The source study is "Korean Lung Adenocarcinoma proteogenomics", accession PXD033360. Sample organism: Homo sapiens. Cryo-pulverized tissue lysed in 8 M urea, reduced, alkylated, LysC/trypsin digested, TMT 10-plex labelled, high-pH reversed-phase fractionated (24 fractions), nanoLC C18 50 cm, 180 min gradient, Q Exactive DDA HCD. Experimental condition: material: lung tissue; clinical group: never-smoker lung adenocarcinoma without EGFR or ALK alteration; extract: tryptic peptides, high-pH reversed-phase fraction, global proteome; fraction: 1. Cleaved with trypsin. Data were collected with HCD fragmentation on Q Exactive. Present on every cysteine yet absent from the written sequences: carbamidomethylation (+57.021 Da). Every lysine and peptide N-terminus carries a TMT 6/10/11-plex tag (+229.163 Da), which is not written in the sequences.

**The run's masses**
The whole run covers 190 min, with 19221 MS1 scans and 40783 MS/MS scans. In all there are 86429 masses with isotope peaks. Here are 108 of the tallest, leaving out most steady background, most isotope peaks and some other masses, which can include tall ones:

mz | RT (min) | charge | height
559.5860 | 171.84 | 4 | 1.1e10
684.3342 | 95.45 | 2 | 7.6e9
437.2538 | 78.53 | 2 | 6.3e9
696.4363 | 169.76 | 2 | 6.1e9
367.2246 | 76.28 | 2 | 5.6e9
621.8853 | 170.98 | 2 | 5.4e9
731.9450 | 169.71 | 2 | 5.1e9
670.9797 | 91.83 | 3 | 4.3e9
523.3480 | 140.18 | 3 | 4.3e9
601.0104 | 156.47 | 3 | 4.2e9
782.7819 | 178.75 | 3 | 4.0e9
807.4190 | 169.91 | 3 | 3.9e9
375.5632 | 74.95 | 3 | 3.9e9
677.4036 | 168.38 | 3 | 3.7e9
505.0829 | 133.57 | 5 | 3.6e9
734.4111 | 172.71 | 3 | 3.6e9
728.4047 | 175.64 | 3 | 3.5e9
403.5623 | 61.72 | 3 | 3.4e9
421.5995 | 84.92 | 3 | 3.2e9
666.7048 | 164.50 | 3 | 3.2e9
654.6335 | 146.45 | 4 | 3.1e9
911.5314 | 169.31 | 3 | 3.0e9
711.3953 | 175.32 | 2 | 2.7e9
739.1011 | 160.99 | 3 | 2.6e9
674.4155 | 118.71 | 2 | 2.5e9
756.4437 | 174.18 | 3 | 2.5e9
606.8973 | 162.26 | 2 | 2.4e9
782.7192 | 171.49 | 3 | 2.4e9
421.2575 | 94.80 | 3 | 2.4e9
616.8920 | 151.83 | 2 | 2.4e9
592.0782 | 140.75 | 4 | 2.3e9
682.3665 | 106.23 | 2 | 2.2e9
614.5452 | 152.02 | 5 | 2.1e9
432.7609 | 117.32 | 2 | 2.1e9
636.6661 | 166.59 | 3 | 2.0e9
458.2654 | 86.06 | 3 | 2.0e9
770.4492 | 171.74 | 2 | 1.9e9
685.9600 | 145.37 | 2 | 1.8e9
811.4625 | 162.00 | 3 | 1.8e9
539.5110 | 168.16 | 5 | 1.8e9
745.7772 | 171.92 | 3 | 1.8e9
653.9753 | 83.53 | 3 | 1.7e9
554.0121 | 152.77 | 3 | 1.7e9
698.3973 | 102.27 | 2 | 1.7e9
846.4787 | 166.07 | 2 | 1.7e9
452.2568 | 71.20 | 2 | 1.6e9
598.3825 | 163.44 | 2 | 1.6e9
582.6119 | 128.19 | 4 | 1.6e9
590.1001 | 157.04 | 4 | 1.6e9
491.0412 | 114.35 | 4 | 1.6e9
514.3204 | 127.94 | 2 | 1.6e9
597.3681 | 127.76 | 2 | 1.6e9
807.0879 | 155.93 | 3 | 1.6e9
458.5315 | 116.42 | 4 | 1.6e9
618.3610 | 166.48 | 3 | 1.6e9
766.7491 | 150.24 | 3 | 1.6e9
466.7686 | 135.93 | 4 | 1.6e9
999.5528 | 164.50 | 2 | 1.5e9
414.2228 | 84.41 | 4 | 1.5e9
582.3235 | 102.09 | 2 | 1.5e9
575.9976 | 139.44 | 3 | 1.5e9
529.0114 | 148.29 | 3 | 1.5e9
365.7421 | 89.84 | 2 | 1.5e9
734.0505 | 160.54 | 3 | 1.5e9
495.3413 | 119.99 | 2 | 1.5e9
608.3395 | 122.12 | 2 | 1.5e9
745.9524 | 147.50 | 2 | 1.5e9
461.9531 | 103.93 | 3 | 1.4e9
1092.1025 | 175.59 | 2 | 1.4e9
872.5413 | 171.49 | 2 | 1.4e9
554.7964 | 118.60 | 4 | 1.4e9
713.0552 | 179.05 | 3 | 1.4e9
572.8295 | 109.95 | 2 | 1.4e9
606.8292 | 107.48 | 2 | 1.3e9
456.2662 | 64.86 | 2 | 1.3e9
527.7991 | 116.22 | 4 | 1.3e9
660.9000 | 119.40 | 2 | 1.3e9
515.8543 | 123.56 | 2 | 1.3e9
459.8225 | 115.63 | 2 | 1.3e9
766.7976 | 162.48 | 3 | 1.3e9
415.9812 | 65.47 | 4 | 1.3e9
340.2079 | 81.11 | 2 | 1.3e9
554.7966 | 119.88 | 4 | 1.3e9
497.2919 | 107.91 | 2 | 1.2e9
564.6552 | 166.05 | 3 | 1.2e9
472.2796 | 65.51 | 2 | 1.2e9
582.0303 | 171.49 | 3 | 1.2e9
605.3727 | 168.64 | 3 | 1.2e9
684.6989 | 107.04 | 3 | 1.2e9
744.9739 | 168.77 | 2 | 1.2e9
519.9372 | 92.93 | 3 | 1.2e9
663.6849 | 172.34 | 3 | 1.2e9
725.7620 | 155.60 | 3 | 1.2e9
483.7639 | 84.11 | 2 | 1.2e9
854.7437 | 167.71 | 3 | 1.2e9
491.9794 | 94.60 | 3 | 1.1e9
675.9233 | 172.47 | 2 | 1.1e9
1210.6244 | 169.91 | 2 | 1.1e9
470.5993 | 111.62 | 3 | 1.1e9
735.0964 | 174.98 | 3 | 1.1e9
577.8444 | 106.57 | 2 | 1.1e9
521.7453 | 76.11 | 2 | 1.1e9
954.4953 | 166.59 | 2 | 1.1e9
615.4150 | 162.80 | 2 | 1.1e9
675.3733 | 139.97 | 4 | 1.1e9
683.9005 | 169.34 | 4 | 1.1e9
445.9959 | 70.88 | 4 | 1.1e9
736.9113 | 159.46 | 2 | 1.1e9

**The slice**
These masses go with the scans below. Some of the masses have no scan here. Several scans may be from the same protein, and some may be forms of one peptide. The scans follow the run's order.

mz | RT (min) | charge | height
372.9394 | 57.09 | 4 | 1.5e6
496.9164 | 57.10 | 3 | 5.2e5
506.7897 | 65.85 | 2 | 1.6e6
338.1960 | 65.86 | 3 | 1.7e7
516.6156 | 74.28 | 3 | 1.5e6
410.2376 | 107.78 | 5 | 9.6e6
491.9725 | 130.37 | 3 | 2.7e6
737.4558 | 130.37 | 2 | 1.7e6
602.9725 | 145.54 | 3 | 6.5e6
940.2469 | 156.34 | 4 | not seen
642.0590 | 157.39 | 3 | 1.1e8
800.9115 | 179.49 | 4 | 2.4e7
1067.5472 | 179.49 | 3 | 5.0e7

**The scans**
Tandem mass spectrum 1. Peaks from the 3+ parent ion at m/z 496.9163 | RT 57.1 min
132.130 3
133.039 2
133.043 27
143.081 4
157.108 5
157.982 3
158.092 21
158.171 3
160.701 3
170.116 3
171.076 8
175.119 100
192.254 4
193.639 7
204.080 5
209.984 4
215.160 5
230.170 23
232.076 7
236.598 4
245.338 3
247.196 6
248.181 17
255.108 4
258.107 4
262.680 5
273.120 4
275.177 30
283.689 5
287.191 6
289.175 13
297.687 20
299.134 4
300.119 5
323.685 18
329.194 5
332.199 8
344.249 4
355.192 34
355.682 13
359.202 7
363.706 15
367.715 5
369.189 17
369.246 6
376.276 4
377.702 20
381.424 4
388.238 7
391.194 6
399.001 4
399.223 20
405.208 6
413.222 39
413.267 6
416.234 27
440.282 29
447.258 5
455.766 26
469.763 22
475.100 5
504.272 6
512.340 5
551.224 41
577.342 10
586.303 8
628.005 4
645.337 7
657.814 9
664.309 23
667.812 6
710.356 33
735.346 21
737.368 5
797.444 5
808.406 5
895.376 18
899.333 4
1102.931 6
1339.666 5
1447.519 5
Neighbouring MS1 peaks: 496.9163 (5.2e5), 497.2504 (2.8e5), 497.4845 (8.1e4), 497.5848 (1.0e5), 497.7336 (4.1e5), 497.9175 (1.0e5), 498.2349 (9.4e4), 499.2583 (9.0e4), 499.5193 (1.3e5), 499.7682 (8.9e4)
Annotation: y1 = 175.119 | y3 = 391.194 | y4 = 551.224 | y5 = 664.309 | y6 = 735.346 | y7 = 895.376 | b1++ = 193.639 | b3++ = 297.687 | b4++ = 377.702 | b5++ = 413.222 | b6++ = 469.763 | b9++ = 657.814 | y1-H2O = 157.108 | y1-NH3 = 158.092 | y2-NH3 = 273.120 | b2-NH3 = 440.282 | b3-NH3 = 577.342 | b3-NH3++ = 289.175 | b4-NH3 = 737.368 | b4-NH3++ = 369.189 | b5-NH3 = 808.406 | CA-CO internal = 204.080 | CA internal = 232.076 | imm. C(cam) = 133.043 | cleaved tag = 230.170
Peptide: RAHCAICTDR
Estimated probability: 0.99

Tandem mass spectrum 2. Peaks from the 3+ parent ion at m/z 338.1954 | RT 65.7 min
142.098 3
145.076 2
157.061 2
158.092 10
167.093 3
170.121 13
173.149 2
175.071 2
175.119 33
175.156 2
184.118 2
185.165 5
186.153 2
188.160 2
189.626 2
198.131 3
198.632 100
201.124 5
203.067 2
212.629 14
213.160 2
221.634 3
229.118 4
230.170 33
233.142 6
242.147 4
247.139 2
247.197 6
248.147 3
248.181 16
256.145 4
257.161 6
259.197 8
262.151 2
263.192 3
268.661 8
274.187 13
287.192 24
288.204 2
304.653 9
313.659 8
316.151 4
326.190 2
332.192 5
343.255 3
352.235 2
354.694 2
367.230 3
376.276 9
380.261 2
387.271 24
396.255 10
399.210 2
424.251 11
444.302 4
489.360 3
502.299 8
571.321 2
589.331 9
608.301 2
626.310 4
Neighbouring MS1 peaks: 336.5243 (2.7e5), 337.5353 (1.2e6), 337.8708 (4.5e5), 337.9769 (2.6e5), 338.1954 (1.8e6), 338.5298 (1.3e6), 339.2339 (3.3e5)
Annotation: y1 = 175.119 | y2 = 274.187 | y3 = 387.271 | y4 = 502.299 | y5 = 589.331 | b1 = 287.192 | b2 = 424.251 | b2++ = 212.629 | b3++ = 256.145 | b4 = 626.310 | b4++ = 313.659 | y1-NH3 = 158.092 | y2-NH3 = 257.161 | y5-H2O = 571.321 | y6-H2O++ = 354.694 | b3-H2O++ = 247.139 | b4-H2O = 608.301 | b4-H2O++ = 304.653 | a1 = 259.197 | a2 = 396.255 | precursor-H2O+++ = 332.192 | SD-CO internal = 175.071 | LV-CO internal = 185.165 | DL-CO internal = 201.124 | SD internal = 203.067 | LV internal = 213.160 | DL internal = 229.118 | SDL internal = 316.151 | cleaved tag = 230.170
Peptide: GHSDLVR
Estimated probability: 0.99

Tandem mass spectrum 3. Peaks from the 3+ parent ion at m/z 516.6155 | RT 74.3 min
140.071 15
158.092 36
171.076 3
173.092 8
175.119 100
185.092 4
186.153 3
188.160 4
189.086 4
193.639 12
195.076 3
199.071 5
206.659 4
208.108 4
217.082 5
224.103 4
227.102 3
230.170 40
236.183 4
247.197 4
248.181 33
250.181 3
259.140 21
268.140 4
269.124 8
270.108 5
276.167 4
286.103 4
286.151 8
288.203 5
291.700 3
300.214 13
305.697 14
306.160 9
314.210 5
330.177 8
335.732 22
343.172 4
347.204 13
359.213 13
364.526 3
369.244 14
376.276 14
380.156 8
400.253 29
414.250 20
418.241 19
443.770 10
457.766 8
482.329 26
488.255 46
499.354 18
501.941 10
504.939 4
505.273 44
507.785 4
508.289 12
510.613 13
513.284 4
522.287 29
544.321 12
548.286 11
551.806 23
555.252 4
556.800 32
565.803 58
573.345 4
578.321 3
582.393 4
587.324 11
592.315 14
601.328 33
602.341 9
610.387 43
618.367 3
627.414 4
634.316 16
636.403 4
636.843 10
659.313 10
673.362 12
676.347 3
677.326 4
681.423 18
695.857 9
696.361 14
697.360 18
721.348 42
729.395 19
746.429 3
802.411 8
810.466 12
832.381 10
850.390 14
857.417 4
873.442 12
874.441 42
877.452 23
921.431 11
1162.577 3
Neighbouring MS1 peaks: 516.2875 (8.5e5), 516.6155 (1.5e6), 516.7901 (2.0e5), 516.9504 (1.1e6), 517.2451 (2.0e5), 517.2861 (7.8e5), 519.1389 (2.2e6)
Annotation: y1 = 175.119 | y2 = 276.167 | y3 = 347.204 | y4 = 418.241 | y5 = 505.273 | y6 = 634.316 | y7 = 721.348 | y8 = 850.390 | y9 = 921.431 | y11 = 1162.577 | b1++ = 193.639 | b2 = 499.354 | b2++ = 250.181 | b3 = 627.414 | b3++ = 314.210 | b5++ = 414.250 | b6++ = 457.766 | b7++ = 522.287 | b8++ = 565.803 | b9++ = 601.328 | b10++ = 636.843 | y1-NH3 = 158.092 | y2-NH3 = 259.140 | y3-NH3 = 330.177 | y8-H2O = 832.381 | b2-NH3 = 482.329 | b3-NH3 = 610.387 | b3-NH3++ = 305.697 | b4-NH3 = 681.423 | b5-NH3 = 810.466 | b7-H2O++ = 513.284 | b8-H2O++ = 556.800 | b9-H2O++ = 592.315 | precursor-H2O+++ = 510.613 | AT internal = 173.092 | ES-CO internal = 189.086 | ES-H2O internal = 199.071 | ES internal = 217.082 | cleaved tag = 230.170
Peptide: RLQAESESAATR
Estimated probability: 0.99

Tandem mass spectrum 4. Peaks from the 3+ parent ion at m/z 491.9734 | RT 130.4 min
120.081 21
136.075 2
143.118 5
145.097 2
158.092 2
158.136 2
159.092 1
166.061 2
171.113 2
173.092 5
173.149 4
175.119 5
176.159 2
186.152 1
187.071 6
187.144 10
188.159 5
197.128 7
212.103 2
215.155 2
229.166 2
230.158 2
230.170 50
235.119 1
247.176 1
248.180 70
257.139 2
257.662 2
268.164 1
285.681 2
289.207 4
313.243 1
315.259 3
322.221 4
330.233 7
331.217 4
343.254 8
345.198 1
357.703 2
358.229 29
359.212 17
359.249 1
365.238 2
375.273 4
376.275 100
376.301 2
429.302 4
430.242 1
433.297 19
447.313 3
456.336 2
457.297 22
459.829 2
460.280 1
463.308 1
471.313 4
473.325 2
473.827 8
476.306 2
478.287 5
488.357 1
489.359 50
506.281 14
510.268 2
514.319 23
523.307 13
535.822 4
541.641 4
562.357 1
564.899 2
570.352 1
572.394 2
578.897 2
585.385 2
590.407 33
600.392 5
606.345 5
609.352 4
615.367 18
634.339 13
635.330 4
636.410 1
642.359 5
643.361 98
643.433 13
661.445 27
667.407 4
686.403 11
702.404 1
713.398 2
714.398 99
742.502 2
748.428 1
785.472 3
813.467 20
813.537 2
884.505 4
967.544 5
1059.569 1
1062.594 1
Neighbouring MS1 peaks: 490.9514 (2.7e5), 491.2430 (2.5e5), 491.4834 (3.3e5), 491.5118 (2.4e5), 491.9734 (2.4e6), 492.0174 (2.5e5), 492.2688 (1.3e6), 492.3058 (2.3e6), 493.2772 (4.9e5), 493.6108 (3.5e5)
Annotation: y1 = 376.275 | y2 = 489.359 | y3 = 590.407 | y4 = 661.445 | b1 = 358.229 | b2 = 457.297 | b3 = 514.319 | b4 = 643.361 | b5 = 714.398 | b6 = 813.467 | b7 = 884.505 | y1-NH3 = 359.249 | y3-H2O = 572.394 | y4-H2O = 643.433 | y4-H2O++ = 322.221 | y5-H2O = 742.502 | y6-H2O = 813.537 | b8-H2O = 967.544 | a1 = 330.233 | a2 = 429.302 | a4 = 615.367 | a5 = 686.403 | a6 = 785.472 | AV-CO internal = 143.118 | AT-CO internal = 145.097 | AV internal = 171.113 | AT internal = 173.092 | GE internal = 187.071 | cleaved tag = 230.170
Peptide: QVGEAVATLK
Estimated probability: 0.99

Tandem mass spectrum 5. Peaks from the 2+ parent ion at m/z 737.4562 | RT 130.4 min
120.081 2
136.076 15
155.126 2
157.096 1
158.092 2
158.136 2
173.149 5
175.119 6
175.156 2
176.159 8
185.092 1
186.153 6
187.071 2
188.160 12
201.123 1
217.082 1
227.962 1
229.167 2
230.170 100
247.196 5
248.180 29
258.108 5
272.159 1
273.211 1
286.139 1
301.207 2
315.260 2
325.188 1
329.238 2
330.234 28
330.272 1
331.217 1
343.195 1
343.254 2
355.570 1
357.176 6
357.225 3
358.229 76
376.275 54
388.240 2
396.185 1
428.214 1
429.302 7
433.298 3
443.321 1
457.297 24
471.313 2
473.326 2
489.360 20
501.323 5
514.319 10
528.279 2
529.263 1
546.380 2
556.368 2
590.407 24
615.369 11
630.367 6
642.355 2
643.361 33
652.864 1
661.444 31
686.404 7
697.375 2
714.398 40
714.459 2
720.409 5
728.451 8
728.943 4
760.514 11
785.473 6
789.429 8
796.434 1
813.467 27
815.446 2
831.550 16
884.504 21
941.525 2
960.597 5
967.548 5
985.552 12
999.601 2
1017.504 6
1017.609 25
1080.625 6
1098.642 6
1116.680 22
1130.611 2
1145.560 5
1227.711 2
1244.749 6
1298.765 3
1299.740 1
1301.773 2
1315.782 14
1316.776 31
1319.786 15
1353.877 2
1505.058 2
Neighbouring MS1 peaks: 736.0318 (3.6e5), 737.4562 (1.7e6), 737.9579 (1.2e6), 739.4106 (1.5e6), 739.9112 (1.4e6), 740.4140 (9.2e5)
Same neutral mass as scan 4, in a different charge state and at about the same time. The peaks in common include scan 4's b4, b5, b6, b7, y1, y2, y3 and y4.
Annotation: y1 = 376.275 | y2 = 489.360 | y3 = 590.407 | y4 = 661.444 | y5 = 760.514 | y6 = 831.550 | y7 = 960.597 | y8 = 1017.609 | y9 = 1116.680 | b1 = 358.229 | b2 = 457.297 | b3 = 514.319 | b4 = 643.361 | b5 = 714.398 | b6 = 813.467 | b7 = 884.504 | b8 = 985.552 | b9 = 1098.642 | y8-H2O = 999.601 | b5-NH3 = 697.375 | b6-NH3 = 796.434 | b8-H2O = 967.548 | b9-H2O = 1080.625 | a1 = 330.234 | a2 = 429.302 | a4 = 615.369 | a5 = 686.404 | a6 = 785.473 | precursor-H2O++ = 728.451 | precursor-NH3++ = 728.943 | VG internal = 157.096 | GE internal = 187.071 | GEA internal = 258.108 | VAT internal = 272.159 | VGE internal = 286.139 | AVAT internal = 343.195 | VGEA internal = 357.176 | cleaved tag = 230.170
Peptide: QVGEAVATLK
Estimated probability: 0.99

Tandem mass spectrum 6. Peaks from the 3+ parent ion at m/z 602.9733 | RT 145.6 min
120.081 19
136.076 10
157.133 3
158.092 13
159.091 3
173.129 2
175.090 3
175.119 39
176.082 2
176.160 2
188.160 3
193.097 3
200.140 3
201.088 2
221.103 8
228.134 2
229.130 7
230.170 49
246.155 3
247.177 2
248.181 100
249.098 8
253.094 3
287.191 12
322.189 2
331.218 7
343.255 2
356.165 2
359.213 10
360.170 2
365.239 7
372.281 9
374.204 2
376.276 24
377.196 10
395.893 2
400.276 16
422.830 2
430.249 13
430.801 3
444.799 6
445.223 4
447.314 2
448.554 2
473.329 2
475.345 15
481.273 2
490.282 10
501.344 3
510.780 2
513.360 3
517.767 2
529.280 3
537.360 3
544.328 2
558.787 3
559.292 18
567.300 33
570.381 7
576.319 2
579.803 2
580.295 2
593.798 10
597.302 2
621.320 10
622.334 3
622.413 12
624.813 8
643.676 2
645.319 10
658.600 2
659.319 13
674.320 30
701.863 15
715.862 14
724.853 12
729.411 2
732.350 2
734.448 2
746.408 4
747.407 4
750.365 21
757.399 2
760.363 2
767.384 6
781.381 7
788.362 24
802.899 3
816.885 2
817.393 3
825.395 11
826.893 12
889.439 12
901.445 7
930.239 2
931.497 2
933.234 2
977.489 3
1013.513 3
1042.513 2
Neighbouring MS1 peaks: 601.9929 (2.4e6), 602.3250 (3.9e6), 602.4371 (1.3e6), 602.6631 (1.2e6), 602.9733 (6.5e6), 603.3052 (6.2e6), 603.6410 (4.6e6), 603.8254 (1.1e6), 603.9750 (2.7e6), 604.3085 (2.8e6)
Annotation: y1 = 175.119 | y2 = 246.155 | y3 = 377.196 | y4 = 490.282 | y5 = 621.320 | y6 = 750.365 | y9++ = 567.300 | y10++ = 624.813 | y12++ = 724.853 | b1 = 359.213 | b2 = 430.249 | b3 = 559.292 | b4 = 674.320 | b5 = 788.362 | b6 = 901.445 | b7++ = 529.280 | b8++ = 593.798 | b9++ = 659.319 | b10++ = 715.862 | b11++ = 781.381 | y1-NH3 = 158.092 | y2-NH3 = 229.130 | y3-NH3 = 360.170 | y6-H2O = 732.350 | y7-NH3 = 889.439 | y7-NH3++ = 445.223 | y9-NH3++ = 558.787 | a1 = 331.218 | a5 = 760.363 | precursor-NH3+++ = 597.302 | NI-CO internal = 200.140 | AE internal = 201.088 | NI internal = 228.134 | cleaved tag = 230.170
Peptide: EAEDNIREMLMAR
Estimated probability: 0.99

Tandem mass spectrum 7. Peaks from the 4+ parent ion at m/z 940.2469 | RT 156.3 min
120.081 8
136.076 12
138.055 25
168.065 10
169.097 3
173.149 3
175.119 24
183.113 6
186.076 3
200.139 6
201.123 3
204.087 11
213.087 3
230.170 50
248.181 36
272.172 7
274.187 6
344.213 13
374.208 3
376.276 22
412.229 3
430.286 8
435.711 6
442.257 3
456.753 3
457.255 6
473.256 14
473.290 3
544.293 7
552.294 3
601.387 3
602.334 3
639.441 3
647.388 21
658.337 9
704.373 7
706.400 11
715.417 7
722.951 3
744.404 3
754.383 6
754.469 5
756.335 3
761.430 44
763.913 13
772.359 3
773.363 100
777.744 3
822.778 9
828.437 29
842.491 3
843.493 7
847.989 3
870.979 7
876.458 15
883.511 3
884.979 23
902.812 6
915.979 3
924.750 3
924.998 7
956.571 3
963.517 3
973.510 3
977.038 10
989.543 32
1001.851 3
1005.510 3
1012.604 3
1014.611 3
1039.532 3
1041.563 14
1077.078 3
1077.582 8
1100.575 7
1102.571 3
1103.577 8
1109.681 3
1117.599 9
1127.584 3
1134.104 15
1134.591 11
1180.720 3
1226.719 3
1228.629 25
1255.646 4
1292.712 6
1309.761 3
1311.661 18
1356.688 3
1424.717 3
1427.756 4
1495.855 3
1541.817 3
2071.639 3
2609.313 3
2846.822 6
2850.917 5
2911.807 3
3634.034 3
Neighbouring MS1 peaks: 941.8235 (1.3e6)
Annotation: y1 = 175.119 | y2 = 274.187 | y5 = 647.388 | y6 = 761.430 | y7 = 876.458 | y8 = 989.543 | y9 = 1117.599 | y23+++ = 963.517 | b1 = 344.213 | b2 = 473.256 | b3 = 544.293 | b4 = 658.337 | b5 = 773.363 | b9++ = 706.400 | b10++ = 763.913 | b11++ = 828.437 | b12++ = 884.979 | b14++ = 977.038 | b15++ = 1041.563 | b16++ = 1077.078 | b17++ = 1134.104 | y6-NH3 = 744.404 | y9-NH3 = 1100.575 | y10-NH3 = 1228.629 | y12-CH4SO = 1427.756 | y25-H2O++ = 1541.817 | b5-NH3 = 756.335 | PA internal = 169.097 | DP internal = 213.087 | PYI internal = 374.208 | KD internal = 473.290 | KDE internal = 602.334 | PALK internal = 639.441 | LKDE internal = 715.417 | PALKD internal = 754.469 | PALKDE internal = 883.511 | imm. Y = 136.076 | cleaved tag = 230.170
Peptide: NEANDPALKDELLAEANVM[+15.9949]QQLDNPYIVR
Estimated probability: 0.90

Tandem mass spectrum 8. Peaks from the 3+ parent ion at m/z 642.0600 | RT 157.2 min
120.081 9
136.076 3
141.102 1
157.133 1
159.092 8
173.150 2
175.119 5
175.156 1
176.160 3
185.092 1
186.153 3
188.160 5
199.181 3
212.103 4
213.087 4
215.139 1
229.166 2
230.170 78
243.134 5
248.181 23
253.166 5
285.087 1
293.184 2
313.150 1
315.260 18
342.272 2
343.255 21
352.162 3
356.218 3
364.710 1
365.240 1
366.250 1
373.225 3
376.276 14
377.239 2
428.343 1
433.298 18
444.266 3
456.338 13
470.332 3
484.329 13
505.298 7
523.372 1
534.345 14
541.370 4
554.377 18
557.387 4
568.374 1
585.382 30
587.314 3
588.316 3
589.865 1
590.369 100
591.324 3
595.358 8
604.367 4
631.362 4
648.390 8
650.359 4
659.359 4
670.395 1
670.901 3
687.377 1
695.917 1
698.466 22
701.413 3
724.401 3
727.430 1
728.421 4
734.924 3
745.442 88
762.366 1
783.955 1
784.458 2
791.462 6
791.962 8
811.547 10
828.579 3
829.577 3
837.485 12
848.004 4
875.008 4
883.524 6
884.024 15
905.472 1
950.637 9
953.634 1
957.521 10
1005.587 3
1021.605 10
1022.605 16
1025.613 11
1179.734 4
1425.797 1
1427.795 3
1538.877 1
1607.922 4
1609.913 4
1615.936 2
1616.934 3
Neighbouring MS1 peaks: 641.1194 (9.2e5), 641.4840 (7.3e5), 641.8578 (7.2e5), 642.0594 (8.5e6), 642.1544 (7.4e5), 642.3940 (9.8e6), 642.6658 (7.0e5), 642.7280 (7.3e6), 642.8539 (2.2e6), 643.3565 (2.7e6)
Annotation: y1 = 376.276 | y2 = 433.298 | y3 = 534.345 | y4 = 648.390 | y5 = 745.442 | y5++ = 373.225 | y7 = 957.521 | y10++ = 670.395 | y11++ = 734.924 | y12++ = 791.462 | b1 = 343.255 | b2 = 456.338 | b3 = 585.382 | b4 = 698.466 | b5 = 811.547 | b6++ = 484.329 | b8 = 1179.734 | b8++ = 590.369 | b10++ = 695.917 | y4-NH3 = 631.362 | y5-H2O = 727.430 | y5-NH3 = 728.421 | y5-NH3++ = 364.710 | a1 = 315.260 | a2 = 428.343 | a3 = 557.387 | PD-CO internal = 185.092 | PN internal = 212.103 | PD internal = 213.087 | LE-CO internal = 215.139 | LE internal = 243.134 | PNT internal = 313.150 | LEL internal = 356.218 | cleaved tag = 230.170 | y12++ isotope = 791.962
Peptide: ILELLRPDPNTGK
Estimated probability: 0.99

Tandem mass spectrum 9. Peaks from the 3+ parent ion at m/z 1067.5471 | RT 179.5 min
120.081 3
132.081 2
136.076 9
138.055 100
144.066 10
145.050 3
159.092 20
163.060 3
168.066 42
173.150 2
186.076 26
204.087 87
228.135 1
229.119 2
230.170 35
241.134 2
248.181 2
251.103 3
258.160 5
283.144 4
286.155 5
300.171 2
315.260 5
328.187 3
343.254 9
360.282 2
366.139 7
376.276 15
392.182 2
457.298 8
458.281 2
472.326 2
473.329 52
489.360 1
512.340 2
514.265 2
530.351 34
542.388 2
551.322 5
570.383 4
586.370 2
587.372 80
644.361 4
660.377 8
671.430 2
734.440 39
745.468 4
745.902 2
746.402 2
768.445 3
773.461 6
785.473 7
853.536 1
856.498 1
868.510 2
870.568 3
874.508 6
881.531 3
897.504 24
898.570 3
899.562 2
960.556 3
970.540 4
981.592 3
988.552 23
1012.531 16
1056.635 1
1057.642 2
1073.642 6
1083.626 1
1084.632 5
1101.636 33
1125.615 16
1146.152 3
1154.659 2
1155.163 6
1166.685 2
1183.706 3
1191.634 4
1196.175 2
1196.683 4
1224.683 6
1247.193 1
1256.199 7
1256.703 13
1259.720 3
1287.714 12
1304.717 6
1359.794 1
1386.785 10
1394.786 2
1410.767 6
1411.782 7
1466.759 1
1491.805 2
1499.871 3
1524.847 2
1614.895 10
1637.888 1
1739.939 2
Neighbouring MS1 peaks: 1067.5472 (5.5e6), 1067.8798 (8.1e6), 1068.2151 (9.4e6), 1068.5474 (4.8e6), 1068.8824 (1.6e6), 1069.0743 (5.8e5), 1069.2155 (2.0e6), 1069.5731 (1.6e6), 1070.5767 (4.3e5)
Annotation: y1 = 376.276 | y2 = 473.329 | y3 = 530.351 | y4 = 587.372 | y5 = 734.440 | y6 = 897.504 | y7 = 1012.531 | y8 = 1125.615 | y9 = 1224.683 | y10 = 1410.767 | y12 = 1637.888 | b1 = 343.254 | b2 = 457.298 | b3 = 570.383 | b4 = 671.430 | b5 = 785.473 | b7 = 1084.632 | b8 = 1183.706 | y3-H2O = 512.340 | b5-NH3 = 768.445 | b6-NH3 = 881.531 | b8-NH3 = 1166.685 | b10-NH3 = 1394.786 | a1 = 315.260 | a3 = 542.388 | a7 = 1056.635 | oxonium HexNAc fragment = 138.055 | oxonium HexNAc fragment = 144.066 | oxonium HexNAc-2H2O = 168.066 | oxonium HexNAc-H2O = 186.076 | oxonium HexNAc = 204.087 | oxonium HexHexNAc = 366.139 | Y0++ = 1154.659 | Y1++ = 1256.199 | NI internal = 228.135 | LD internal = 229.119 | WV-CO internal = 258.160 | WV internal = 286.155 | IW internal = 300.171 | VLD internal = 328.187 | LDY internal = 392.182 | WVLD internal = 514.265 | imm. F = 120.081 | imm. Y = 136.076 | imm. W = 159.092 | cleaved tag = 230.170 | a7 isotope = 1057.642 | Y1++ isotope = 1256.703 | y10 isotope = 1411.782
Peptide: LN[+892.3172]ITNIWVLDYFGGPK
Estimated probability: 0.90

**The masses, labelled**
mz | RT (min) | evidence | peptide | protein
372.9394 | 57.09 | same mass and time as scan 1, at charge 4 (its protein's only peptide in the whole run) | RAHCAICTDR | PRKCI (rests on one peptide)
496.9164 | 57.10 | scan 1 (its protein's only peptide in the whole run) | RAHCAICTDR | PRKCI (rests on one peptide)
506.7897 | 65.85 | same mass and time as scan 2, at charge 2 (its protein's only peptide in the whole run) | GHSDLVR | BOP1 (rests on one peptide)
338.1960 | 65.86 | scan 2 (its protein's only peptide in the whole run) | GHSDLVR | BOP1 (rests on one peptide)
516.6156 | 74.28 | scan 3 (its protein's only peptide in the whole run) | RLQAESESAATR | SIPA1 (rests on one peptide)
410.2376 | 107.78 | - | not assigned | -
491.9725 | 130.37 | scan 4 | QVGEAVATLK | KIAA1217
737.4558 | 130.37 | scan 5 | QVGEAVATLK | KIAA1217
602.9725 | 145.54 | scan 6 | EAEDNIREMLMAR | PFDN1
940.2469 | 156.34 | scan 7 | NEANDPALKDELLAEANVM[+15.9949]QQLDNPYIVR | SYK
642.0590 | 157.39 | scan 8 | ILELLRPDPNTGK | SF3B3
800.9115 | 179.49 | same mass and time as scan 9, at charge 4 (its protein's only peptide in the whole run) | LN[+892.3172]ITNIWVLDYFGGPK | CREG1 (rests on one peptide)
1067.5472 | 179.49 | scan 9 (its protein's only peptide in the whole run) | LN[+892.3172]ITNIWVLDYFGGPK | CREG1 (rests on one peptide)